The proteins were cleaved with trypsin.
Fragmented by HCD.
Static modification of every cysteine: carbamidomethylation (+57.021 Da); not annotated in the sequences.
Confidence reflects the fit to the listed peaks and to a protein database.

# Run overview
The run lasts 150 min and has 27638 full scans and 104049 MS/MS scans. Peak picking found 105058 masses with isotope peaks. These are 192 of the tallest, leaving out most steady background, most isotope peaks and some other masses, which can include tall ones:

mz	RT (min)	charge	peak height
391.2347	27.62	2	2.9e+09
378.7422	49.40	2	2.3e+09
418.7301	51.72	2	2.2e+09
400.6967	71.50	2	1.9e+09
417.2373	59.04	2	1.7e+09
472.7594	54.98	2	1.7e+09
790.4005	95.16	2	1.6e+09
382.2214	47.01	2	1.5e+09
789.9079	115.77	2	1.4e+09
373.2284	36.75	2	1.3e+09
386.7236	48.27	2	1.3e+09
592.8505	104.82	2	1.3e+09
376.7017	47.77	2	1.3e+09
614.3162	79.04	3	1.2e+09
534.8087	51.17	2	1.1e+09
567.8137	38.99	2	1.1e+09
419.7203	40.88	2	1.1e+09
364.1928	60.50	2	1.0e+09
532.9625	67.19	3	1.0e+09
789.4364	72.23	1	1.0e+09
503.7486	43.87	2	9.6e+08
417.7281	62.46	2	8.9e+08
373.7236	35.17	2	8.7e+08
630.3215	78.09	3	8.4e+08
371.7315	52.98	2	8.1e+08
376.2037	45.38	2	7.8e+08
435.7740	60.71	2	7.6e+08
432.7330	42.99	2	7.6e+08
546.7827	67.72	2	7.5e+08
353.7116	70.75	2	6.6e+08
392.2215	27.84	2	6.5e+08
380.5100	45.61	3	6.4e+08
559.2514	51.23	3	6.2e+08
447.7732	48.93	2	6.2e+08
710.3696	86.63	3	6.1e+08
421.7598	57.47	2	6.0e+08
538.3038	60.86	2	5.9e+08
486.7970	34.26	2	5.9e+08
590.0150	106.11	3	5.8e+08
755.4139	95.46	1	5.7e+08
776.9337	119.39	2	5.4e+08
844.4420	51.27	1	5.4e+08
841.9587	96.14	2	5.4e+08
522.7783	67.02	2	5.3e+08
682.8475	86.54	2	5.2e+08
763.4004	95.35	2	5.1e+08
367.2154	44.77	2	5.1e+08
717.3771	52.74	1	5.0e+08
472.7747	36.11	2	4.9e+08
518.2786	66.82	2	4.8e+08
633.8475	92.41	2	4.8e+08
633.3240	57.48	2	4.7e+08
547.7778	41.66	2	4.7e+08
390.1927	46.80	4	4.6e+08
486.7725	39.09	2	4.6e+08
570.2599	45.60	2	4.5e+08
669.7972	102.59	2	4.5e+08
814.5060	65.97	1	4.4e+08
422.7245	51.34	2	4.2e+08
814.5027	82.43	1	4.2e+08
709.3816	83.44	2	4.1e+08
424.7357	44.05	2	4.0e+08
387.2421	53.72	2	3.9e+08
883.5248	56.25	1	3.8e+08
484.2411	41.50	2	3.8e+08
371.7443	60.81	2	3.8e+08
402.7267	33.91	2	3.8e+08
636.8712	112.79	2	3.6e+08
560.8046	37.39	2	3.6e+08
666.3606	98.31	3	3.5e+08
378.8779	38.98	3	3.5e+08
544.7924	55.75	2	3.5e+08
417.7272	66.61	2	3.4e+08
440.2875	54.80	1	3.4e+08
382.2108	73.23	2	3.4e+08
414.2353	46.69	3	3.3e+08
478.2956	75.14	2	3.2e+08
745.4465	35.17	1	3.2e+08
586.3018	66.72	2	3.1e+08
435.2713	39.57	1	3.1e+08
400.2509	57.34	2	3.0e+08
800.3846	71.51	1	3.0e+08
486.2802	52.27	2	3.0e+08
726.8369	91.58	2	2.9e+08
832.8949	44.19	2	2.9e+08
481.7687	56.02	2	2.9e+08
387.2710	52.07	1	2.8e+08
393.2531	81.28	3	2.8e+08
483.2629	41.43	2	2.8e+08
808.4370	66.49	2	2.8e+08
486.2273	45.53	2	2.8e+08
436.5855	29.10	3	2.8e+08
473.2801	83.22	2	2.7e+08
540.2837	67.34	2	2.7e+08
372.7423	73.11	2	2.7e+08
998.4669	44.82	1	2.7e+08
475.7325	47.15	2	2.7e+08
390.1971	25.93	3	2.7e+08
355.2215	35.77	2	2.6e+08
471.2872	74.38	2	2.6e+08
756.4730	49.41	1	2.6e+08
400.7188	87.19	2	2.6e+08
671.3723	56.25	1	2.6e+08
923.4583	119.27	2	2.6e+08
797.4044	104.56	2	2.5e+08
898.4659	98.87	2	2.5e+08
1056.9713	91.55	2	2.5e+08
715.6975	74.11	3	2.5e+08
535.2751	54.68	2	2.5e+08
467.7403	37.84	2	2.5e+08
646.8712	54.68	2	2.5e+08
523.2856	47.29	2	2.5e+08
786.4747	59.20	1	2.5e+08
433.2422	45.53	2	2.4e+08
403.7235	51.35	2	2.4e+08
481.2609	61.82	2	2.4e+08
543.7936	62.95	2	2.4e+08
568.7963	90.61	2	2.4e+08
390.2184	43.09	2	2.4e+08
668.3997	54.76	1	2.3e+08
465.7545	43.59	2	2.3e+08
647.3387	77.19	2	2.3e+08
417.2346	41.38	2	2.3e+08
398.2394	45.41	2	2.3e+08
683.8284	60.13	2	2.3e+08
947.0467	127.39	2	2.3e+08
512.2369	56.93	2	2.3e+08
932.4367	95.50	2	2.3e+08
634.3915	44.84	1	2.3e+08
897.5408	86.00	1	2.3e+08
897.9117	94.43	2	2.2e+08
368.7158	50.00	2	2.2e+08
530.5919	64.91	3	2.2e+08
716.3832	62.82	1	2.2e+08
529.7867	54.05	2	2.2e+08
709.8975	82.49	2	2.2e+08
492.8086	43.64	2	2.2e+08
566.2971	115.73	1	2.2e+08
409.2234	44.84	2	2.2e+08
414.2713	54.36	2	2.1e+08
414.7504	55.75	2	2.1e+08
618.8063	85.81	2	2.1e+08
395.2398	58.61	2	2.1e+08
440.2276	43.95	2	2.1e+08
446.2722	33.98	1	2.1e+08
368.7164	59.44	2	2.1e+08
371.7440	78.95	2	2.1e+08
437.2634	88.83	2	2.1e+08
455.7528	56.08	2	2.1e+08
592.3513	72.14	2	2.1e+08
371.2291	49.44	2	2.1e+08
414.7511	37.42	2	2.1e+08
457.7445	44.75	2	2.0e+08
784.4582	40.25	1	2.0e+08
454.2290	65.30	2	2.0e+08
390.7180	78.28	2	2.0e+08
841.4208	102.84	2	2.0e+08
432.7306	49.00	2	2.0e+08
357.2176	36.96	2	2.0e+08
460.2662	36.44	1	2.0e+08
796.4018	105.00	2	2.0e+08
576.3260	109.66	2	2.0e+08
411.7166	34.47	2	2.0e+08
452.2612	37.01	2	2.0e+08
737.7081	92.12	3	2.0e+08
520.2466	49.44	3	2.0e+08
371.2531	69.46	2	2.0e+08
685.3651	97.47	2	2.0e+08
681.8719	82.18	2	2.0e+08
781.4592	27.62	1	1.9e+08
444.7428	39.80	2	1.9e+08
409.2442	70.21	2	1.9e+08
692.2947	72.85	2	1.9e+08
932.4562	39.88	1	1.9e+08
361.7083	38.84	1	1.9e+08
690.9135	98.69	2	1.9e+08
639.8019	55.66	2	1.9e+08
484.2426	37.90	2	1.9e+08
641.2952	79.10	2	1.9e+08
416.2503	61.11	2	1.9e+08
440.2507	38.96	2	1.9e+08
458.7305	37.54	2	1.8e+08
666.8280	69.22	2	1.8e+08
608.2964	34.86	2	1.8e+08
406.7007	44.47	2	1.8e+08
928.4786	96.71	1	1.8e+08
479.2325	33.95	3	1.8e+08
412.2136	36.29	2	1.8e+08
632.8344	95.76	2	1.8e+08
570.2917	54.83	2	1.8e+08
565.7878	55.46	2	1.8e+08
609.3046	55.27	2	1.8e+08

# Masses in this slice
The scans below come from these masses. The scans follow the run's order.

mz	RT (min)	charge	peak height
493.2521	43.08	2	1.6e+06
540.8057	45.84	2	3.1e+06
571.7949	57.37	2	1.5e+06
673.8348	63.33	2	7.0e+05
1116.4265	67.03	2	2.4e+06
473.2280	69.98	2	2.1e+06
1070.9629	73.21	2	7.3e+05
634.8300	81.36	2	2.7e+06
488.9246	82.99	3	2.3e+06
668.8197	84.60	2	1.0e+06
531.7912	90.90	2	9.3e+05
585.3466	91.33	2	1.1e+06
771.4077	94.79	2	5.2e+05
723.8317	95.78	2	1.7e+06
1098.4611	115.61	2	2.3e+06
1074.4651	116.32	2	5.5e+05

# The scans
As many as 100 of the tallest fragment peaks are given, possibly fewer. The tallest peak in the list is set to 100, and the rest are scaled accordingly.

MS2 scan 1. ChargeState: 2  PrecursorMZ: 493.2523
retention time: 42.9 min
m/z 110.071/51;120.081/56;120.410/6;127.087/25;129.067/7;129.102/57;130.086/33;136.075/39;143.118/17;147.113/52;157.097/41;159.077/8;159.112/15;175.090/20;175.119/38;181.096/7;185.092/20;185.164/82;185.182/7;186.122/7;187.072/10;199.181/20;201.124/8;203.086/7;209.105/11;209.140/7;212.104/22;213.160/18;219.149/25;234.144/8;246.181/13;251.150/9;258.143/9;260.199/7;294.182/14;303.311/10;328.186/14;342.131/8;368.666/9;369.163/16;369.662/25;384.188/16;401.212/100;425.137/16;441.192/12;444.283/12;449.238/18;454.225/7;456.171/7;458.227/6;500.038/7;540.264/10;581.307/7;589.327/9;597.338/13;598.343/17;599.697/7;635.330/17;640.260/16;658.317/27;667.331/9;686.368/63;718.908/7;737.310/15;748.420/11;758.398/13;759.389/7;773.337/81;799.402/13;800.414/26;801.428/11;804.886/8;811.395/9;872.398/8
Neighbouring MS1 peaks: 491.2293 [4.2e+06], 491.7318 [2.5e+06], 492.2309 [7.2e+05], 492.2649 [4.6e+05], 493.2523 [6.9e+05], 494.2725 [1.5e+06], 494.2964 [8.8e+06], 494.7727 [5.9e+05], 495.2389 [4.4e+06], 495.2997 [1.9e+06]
Explained peaks: y1 (175.119), y3 (401.212), y6 (658.317), y7 (773.337), y8 (872.398), b2 (213.160), b3 (328.186), b8 (811.395), y3-NH3 (384.188), a2 (185.164), int. DPE (342.131)
Assignment: LVDAADPER - near certain

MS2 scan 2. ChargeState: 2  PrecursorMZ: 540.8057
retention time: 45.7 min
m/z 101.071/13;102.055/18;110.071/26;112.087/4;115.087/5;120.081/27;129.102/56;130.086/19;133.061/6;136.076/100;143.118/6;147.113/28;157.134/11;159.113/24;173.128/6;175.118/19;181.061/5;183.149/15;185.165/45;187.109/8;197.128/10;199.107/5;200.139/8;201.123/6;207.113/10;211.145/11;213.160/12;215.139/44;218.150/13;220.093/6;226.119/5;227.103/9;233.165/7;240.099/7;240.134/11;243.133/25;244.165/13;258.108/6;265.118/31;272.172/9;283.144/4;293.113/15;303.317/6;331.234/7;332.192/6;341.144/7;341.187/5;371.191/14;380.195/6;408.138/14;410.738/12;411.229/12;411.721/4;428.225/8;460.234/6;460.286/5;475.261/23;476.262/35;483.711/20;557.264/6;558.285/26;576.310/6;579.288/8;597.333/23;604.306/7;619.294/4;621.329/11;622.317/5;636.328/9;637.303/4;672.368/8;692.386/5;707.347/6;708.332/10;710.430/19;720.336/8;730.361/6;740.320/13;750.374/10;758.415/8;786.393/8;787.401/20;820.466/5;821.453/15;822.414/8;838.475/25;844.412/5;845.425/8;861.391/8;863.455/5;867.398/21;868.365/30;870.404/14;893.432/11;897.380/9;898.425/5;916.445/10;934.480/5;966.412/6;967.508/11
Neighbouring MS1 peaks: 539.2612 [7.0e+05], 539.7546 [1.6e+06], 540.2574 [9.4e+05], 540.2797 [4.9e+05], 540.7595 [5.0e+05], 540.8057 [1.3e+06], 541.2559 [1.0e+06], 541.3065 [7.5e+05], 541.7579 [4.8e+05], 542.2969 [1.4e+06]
Explained peaks: y1 (147.113), y2 (218.150), y3 (331.234), y5 (597.333), y6 (710.430), y7 (838.475), y8 (967.508), b2 (243.133), b3 (371.191), b5 (621.329), b6 (750.374), b7 (863.455), y1-H2O (129.102), y1-NH3 (130.086), y2-H2O (200.139), y2-NH3 (201.123), y7-H2O (820.466), y7-NH3 (821.453), y7-H2O^2+ (410.738), y7-NH3^2+ (411.229), y8-H2O^2+ (475.261), b5-NH3 (604.306), a2 (215.139), Q immonium (101.071), E immonium (102.055), H immonium (110.071)
Assignment: LEQLHELAK - near certain
Apparently also in the isolation window: YEDLPENAK (2+, m/z 539.76): b2 (293.113), y3 (332.192), b3 (408.138), y5 (558.285), y7 (786.393)

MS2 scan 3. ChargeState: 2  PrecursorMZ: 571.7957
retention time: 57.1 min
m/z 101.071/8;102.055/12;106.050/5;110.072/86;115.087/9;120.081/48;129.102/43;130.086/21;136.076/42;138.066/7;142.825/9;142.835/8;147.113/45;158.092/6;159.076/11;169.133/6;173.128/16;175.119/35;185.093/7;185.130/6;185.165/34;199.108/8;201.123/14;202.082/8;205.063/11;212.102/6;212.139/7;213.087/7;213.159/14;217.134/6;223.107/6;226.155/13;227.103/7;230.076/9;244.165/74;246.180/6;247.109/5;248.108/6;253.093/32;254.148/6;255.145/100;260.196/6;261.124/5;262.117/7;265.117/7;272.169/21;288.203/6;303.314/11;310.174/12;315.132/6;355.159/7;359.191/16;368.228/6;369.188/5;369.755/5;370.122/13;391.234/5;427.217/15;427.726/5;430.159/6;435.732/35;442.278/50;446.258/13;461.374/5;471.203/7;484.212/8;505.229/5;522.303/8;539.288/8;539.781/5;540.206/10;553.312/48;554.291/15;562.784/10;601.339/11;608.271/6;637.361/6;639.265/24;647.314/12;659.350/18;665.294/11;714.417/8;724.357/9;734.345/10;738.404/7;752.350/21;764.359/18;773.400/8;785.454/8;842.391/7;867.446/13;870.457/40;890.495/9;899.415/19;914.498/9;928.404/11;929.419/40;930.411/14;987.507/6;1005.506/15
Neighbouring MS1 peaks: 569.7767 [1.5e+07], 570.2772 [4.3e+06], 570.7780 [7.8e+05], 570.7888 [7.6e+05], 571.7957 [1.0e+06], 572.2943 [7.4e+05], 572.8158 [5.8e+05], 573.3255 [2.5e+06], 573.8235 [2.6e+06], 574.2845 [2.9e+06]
Explained peaks: y1 (147.113), y2 (244.165), y3 (391.234), y8 (890.495), y9 (1005.506), b2 (253.093), b5 (540.206), b6 (639.265), b7 (752.350), b8 (899.415), y1-H2O (129.102), y1-NH3 (130.086), y2-H2O (226.155), y6-H2O (714.417), y9-H2O (987.507), b7-H2O (734.345), a7 (724.357), precursor-H2O^2+ (562.784), E immonium (102.055), H immonium (110.072), F immonium (120.081)
Assignment: HDTGEVLFPK - near certain

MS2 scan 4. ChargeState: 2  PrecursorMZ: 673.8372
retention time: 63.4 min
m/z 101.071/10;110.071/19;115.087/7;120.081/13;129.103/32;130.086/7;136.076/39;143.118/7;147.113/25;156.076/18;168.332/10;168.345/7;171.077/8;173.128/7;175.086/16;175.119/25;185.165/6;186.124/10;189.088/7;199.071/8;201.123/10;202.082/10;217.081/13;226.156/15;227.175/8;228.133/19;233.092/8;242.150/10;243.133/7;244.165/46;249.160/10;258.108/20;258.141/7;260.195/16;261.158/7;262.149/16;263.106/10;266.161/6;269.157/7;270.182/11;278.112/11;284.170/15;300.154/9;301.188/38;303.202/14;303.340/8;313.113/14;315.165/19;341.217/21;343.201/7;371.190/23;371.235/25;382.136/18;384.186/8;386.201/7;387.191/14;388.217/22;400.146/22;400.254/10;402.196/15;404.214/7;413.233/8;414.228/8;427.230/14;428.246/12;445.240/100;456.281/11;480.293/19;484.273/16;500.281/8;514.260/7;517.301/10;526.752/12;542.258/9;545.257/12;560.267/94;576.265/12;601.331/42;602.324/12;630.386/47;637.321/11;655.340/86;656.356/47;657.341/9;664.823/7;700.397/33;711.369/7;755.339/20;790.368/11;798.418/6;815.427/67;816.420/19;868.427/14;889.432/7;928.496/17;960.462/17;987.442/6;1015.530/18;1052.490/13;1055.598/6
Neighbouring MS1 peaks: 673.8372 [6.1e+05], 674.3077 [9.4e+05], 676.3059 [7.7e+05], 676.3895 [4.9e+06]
Explained peaks: y1 (175.119), y3 (371.235), y4 (500.281), y5 (601.331), y6 (700.397), y7 (815.427), y8 (928.496), y9 (1015.530), b2 (217.081), b2-H2O (199.071), b3-H2O (313.113), b4-H2O (400.146), a2 (189.088), precursor-NH3^2+ (664.823)
Assignment: ESNSLDVTEPVR with an M+1 precursor - near certain

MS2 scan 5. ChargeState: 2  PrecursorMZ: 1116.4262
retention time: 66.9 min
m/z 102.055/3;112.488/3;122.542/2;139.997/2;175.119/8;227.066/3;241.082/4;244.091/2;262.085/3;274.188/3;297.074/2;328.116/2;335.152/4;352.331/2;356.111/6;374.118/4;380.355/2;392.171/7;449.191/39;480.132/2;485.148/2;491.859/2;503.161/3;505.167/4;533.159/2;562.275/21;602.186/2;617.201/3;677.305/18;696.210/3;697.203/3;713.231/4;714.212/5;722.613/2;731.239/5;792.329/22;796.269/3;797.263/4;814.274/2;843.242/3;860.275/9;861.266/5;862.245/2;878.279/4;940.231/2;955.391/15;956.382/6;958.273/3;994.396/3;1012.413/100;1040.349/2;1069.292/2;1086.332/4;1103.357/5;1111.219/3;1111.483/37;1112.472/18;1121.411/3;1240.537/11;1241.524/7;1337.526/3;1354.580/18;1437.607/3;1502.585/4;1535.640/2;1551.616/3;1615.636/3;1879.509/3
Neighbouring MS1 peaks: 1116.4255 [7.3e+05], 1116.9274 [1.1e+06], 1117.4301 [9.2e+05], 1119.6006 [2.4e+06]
Explained peaks: y1 (175.119), y2 (335.152), y3 (392.171), y4 (449.191), y5 (562.275), y6 (677.305), y7 (792.329), y8 (955.391), y9 (1012.413), y10 (1111.483), y11 (1240.537), y12 (1354.580), y14 (1615.636), y17^2+ (994.396), b3 (374.118), b4 (503.161), b5 (617.201), b6 (731.239), b7 (878.279), y12-NH3 (1337.526), y13-CH4SO (1437.607), b2-H2O (227.066), b3-H2O (356.111), b4-H2O (485.148), b6-H2O (713.231), b6-NH3 (714.212), b7-H2O (860.275), b7-NH3 (861.266), b9-H2O (1103.357), a1 (102.055), int. EN (244.091), int. NM(ox) (262.085), int. ENNM(ox) (505.167)
Assignment: EDEENNM(ox)NEVGYDDIGGCR - near certain

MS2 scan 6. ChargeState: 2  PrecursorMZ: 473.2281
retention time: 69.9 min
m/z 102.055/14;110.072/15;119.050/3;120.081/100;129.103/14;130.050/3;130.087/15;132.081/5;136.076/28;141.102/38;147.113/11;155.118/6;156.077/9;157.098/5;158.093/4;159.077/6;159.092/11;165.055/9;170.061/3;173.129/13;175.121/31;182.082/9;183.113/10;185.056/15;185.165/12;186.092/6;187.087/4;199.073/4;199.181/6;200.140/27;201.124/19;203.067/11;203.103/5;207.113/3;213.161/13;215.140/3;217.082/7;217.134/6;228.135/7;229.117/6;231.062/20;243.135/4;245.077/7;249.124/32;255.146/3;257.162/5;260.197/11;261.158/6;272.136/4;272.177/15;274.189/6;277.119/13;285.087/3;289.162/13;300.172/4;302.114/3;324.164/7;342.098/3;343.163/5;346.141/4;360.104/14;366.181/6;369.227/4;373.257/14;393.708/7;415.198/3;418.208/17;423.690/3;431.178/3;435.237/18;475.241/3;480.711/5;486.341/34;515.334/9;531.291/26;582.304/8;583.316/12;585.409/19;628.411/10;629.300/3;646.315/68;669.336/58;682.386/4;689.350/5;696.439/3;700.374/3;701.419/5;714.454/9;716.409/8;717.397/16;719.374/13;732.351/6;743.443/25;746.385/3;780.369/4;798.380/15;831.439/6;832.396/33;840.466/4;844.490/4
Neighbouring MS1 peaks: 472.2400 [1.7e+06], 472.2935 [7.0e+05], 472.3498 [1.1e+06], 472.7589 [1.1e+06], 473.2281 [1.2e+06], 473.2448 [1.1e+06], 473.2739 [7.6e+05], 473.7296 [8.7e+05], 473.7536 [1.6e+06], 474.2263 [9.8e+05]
Explained peaks: y1 (175.121), y3 (435.237), y4 (582.304), y5 (669.336), y6 (798.380), b2 (277.119), y1-NH3 (158.093), y3-NH3 (418.208), y6-H2O (780.369), b3-H2O (346.141), a2 (249.124), E immonium (102.055), F immonium (120.081), Y immonium (136.076)
Assignment: FESFPYR - near certain

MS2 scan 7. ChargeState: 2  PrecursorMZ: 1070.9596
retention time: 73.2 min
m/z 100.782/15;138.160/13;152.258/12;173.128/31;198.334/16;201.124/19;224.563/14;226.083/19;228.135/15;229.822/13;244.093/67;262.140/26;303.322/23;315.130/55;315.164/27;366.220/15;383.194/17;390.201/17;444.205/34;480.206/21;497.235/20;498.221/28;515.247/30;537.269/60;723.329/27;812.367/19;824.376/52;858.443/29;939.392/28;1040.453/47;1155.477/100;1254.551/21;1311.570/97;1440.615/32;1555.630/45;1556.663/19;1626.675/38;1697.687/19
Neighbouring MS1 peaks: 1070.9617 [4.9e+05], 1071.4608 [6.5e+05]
Explained peaks: y2 (262.140), y3 (390.201), y4 (537.269), y6 (723.329), y7 (824.376), y8 (939.392), y9 (1040.453), y10 (1155.477), y11 (1254.551), y12 (1311.570), y13 (1440.615), y14 (1555.630), y15 (1626.675), b2 (201.124), b3 (315.164), b4 (444.205), b5 (515.247), b5-H2O (497.235), b5-NH3 (498.221), a2 (173.128), int. NE-H2O (226.083), int. LN (228.135), int. NE (244.093), int. NEA (315.130)
Assignment: SLNEAADEGVDTDTGEFQDK - near certain

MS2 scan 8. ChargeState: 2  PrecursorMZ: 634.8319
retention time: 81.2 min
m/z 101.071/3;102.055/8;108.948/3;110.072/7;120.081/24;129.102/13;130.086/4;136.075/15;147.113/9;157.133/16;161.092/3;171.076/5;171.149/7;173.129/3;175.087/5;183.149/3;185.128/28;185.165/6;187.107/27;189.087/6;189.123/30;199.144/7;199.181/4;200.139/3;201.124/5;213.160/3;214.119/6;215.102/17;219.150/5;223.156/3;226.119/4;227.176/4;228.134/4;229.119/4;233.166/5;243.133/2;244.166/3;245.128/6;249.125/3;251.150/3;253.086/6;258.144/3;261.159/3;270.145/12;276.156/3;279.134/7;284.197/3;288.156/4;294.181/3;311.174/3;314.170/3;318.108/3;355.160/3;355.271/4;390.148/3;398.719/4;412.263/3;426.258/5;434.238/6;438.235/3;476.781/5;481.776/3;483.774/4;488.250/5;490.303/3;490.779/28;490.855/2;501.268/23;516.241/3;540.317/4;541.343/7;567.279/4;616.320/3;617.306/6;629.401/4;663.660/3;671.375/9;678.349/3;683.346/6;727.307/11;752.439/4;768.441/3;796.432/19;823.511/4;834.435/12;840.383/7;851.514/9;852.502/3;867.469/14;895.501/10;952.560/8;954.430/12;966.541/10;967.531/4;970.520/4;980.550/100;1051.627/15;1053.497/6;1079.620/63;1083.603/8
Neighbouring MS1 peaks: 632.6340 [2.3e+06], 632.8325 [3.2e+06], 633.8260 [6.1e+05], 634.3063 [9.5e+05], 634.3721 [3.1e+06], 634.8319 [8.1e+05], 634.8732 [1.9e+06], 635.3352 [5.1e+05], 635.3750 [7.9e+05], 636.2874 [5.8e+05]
Explained peaks: y1 (147.113), y2 (276.156), y4 (501.268), y6 (671.375), y7 (834.435), b2 (189.087), b3 (288.156), y1-H2O (129.102), y1-NH3 (130.086), y2-H2O (258.144), b2-H2O (171.076), b3-H2O (270.145), a2 (161.092), Q immonium (101.071), E immonium (102.055), F immonium (120.081), Y immonium (136.075)
Assignment: TSVFYGLPQEK - very likely

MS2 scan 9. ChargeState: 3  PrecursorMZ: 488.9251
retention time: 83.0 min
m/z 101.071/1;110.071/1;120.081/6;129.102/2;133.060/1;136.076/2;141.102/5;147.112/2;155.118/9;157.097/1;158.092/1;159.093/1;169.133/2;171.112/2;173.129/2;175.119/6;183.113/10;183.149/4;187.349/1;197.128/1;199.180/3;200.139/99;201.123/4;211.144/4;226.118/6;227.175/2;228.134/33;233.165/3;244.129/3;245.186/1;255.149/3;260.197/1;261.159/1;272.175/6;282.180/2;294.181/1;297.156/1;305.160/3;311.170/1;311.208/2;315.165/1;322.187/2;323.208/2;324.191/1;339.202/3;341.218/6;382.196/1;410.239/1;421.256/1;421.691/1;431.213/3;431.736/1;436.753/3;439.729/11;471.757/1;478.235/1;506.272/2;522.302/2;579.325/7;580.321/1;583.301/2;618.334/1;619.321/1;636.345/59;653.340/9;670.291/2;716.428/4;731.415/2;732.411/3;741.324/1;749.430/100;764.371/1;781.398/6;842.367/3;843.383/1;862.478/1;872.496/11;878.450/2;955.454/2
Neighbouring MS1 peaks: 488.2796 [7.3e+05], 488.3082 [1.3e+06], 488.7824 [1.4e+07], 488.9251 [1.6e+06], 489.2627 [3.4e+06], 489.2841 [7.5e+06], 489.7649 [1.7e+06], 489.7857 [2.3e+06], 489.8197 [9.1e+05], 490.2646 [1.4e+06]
Explained peaks: y1 (175.119), y5 (670.291), y6 (741.324), y7 (842.367), y7^2+ (421.691), y8 (955.454), y8^2+ (478.235), y10^2+ (583.301), y1-NH3 (158.092), a2 (272.175), H immonium (110.071), W immonium (159.093)
Assignment: WIPLLTAHENDR - very likely

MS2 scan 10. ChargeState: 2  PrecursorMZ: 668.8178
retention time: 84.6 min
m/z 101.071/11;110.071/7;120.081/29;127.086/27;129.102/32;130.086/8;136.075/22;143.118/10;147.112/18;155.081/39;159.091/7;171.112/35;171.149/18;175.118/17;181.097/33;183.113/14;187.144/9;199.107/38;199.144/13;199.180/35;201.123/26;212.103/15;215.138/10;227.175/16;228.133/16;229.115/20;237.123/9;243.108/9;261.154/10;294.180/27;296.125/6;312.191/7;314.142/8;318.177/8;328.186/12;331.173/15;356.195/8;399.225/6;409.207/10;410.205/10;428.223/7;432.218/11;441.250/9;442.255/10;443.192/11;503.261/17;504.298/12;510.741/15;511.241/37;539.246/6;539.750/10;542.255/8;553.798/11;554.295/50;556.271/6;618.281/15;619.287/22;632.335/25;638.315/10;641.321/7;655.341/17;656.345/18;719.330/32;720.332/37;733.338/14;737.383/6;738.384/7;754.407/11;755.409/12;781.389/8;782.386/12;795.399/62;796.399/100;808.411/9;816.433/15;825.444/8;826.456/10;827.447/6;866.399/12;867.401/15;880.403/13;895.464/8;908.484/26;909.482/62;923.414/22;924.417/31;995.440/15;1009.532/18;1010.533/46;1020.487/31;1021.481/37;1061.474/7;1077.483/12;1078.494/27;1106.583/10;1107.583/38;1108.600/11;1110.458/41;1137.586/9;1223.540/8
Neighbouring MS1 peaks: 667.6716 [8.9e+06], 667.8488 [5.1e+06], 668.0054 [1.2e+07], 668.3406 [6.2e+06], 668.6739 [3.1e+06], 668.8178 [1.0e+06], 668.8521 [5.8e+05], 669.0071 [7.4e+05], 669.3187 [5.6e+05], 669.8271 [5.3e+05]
Explained peaks: y1 (175.118), y6 (733.338), y7 (880.403), y8 (995.440), y9 (1110.458), y10 (1223.540), b2 (227.175), a2 (199.180), F immonium (120.081)
Assignment: LLDDFNCGLNR - very likely
Apparently also in the isolation window: LDPTIYESIQR (2+, m/z 667.85): b2 (229.115), y5 (632.335), y6 (795.399), y7 (908.484), y8 (1009.532), y9 (1106.583)

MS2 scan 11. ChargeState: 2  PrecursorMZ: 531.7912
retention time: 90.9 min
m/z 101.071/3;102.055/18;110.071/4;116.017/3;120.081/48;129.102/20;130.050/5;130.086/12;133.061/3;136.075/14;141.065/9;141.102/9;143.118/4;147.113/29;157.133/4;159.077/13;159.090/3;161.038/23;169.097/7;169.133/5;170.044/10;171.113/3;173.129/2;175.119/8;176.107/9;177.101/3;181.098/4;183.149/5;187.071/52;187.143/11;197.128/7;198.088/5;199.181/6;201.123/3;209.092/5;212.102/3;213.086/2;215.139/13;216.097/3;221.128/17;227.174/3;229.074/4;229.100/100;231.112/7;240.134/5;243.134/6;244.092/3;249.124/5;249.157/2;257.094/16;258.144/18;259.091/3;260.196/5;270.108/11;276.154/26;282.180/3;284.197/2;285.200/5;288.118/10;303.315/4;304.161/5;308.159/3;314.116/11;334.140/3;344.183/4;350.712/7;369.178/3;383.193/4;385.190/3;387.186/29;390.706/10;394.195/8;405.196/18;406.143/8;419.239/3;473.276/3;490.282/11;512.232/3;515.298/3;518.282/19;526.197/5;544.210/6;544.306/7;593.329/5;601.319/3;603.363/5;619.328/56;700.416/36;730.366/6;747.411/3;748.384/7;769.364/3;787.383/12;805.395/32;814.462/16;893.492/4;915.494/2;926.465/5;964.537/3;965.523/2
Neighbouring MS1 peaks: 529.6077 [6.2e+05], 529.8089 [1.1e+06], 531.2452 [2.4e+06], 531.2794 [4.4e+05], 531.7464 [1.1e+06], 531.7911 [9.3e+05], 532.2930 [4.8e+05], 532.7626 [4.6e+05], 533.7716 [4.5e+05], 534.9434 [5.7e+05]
Explained peaks: y1 (175.119), y3 (419.239), y4 (490.282), y5 (603.363), y6 (700.416), y6^2+ (350.712), y7 (814.462), y8 (915.494), b2 (249.124), b2-H2O (231.112), a2 (221.128), F immonium (120.081)
Assignment: FTNPIAIMR - near certain

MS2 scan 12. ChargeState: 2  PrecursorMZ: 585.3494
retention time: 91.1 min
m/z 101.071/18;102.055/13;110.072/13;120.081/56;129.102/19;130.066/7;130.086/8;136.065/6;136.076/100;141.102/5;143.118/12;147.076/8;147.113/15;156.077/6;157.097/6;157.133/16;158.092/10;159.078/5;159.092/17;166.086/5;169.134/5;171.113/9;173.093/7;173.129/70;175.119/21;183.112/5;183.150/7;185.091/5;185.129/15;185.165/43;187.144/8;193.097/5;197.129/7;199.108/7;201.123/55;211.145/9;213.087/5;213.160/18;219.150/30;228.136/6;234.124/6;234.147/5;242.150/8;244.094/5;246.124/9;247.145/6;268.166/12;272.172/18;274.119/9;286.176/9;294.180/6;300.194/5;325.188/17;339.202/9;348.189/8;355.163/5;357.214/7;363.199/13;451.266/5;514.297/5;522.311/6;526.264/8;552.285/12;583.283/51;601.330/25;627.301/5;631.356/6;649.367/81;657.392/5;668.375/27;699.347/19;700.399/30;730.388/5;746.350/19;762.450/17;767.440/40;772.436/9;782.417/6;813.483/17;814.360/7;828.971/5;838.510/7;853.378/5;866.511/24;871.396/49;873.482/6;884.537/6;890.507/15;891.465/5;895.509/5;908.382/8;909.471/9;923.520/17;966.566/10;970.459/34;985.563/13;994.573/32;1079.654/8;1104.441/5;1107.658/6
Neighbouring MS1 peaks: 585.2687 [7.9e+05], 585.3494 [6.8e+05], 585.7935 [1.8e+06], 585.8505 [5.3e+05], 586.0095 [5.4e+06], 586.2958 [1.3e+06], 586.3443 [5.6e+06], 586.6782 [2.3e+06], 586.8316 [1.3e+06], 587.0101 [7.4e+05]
Explained peaks: y1 (175.119), y2 (272.172), y4 (514.297), y5 (601.330), y6 (700.399), y7 (813.483), y9 (985.563), b2 (185.129), b3 (286.176), b4 (357.214), y1-NH3 (158.092), y8-H2O (866.511), b3-H2O (268.166), b4-H2O (339.202), a2 (157.133), E immonium (102.055)
Assignment: ALTALVSIEPR - near certain

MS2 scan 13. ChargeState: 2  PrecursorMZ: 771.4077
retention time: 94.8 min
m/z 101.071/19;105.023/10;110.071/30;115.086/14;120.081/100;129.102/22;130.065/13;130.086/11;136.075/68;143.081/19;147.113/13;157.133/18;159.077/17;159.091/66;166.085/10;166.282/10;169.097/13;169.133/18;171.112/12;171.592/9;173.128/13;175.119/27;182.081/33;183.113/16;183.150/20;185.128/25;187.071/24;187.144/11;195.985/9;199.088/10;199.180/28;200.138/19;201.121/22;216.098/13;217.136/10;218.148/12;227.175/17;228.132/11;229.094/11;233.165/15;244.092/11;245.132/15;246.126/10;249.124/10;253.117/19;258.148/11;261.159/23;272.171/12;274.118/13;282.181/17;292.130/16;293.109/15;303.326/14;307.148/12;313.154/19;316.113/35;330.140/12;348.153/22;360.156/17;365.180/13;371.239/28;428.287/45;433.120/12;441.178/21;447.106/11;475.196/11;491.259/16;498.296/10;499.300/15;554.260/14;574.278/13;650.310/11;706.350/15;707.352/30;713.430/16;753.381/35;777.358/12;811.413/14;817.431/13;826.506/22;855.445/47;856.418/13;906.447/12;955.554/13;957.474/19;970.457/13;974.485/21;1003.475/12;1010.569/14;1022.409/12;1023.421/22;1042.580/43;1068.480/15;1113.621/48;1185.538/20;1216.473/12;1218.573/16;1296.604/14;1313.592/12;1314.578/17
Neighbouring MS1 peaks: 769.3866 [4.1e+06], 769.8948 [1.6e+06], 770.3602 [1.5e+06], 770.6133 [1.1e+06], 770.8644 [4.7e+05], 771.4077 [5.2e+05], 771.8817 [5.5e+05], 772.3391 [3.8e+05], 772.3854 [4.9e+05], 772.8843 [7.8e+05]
Explained peaks: y1 (175.119), y3 (371.239), y4 (499.300), y6 (713.430), y7 (826.506), y8 (955.554), y9 (1042.580), y10 (1113.621), b2 (187.071), b3 (316.113), a2 (159.077), Q immonium (101.071)
Assignment: DAEIASEITIQPVR - near certain

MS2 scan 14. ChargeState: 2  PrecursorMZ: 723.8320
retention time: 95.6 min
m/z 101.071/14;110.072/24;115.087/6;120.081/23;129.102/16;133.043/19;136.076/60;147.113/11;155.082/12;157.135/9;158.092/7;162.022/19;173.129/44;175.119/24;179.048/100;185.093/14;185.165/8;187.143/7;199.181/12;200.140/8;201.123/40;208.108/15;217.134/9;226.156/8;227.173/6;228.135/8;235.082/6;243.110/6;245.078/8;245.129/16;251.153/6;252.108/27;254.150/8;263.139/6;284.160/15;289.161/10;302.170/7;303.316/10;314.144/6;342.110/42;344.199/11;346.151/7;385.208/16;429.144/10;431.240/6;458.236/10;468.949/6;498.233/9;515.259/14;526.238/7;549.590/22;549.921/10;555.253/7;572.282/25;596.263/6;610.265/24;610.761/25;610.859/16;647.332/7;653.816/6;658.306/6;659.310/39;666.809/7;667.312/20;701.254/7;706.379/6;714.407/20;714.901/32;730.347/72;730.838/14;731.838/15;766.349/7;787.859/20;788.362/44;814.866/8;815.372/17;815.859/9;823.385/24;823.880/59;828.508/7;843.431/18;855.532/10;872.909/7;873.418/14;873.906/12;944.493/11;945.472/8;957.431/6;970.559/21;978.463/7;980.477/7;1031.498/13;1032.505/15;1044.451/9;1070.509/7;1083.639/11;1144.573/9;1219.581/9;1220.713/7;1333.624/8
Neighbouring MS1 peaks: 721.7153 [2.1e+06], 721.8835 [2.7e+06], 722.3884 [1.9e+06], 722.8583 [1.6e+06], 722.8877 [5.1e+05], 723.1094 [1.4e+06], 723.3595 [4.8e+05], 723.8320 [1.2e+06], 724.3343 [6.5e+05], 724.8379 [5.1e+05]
Explained peaks: y1 (179.048), y2 (342.110), y3 (429.144), y6 (701.254), y9 (1044.451), b2 (201.123), b3 (302.170), b6 (647.332), b3-H2O (284.160), b4-H2O (385.208), b8-NH3 (843.431), a2 (173.129), int. PFVN (458.236), int. PFVNG (515.259), F immonium (120.081), C(cam) immonium (133.043), Y immonium (136.076)
Assignment: TVTTPFVNGTSYC - near certain

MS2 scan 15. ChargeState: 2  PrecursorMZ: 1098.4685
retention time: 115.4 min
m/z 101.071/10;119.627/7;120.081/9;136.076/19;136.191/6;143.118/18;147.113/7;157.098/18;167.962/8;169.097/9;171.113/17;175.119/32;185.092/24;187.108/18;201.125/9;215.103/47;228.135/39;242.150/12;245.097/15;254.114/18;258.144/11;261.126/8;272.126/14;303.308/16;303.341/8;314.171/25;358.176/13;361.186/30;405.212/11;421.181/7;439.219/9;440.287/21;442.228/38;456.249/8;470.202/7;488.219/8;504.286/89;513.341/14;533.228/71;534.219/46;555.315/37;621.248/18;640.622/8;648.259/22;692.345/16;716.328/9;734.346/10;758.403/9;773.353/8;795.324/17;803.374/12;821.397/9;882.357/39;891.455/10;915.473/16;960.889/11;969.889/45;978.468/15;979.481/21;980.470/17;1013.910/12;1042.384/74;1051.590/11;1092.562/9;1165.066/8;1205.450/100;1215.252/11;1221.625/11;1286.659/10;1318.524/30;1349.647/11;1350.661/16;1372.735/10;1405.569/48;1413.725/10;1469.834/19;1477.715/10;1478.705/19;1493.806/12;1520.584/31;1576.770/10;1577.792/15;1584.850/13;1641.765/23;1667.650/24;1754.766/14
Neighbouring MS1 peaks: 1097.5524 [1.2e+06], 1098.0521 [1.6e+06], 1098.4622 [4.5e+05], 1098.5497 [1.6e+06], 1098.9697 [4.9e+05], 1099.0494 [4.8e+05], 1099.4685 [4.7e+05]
Explained peaks: y1 (175.119), y3 (361.186), y5 (533.228), y6 (648.259), y7 (795.324), y8 (882.357), y9 (1042.384), y10 (1205.450), y11 (1318.524), y12 (1405.569), y13 (1520.584), y14 (1667.650), y17^2+ (969.889), b2 (171.113), b3 (258.144), b5 (442.228), y17-H2O^2+ (960.889), b8-H2O (773.353), a2 (143.118), int. SP-CO (157.098), int. SP (185.092), int. LS (201.125), int. SPS-H2O (254.114), int. SPS (272.126), int. PSSFD (534.219), int. PSSFDS (621.248), F immonium (120.081), Y immonium (136.076)
Assignment: GLSPSSFDSLYCSFDGDADR - near certain

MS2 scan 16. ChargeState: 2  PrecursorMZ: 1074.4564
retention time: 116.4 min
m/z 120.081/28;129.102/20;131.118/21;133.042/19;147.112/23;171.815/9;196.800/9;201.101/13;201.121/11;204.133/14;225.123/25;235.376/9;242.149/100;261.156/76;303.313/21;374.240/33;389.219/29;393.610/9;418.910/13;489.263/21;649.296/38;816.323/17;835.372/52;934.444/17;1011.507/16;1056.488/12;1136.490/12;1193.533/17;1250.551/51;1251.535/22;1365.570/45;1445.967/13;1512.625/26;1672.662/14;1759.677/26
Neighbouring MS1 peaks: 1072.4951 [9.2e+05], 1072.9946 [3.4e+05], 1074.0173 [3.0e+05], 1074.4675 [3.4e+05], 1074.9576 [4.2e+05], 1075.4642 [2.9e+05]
Explained peaks: y1 (147.112), y2 (204.133), y3 (261.156), y4 (374.240), y5 (489.263), y6 (649.296), y7 (835.372), y8 (934.444), y10 (1136.490), y11 (1193.533), y12 (1250.551), y13 (1365.570), y14 (1512.625), y15 (1672.662), y16 (1759.677), b2 (242.149), b3 (389.219), y1-H2O (129.102), b2-NH3 (225.123), F immonium (120.081), C(cam) immonium (133.042)
Assignment: IQFSCFDGGSDVWCDIGGK - near certain

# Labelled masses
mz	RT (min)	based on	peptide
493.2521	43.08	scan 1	LVDAADPER
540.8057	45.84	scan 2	LEQLHELAK
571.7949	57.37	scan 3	HDTGEVLFPK
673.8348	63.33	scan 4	ESNSLDVTEPVR with an M+1 precursor
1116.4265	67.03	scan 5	EDEENNM(ox)NEVGYDDIGGCR
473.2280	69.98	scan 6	FESFPYR
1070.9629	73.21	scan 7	SLNEAADEGVDTDTGEFQDK
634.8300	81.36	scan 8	TSVFYGLPQEK
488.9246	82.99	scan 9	WIPLLTAHENDR
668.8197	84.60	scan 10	LLDDFNCGLNR
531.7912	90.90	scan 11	FTNPIAIMR
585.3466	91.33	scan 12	ALTALVSIEPR
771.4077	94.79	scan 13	DAEIASEITIQPVR
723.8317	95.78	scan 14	TVTTPFVNGTSYC
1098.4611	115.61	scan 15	GLSPSSFDSLYCSFDGDADR
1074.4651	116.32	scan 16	IQFSCFDGGSDVWCDIGGK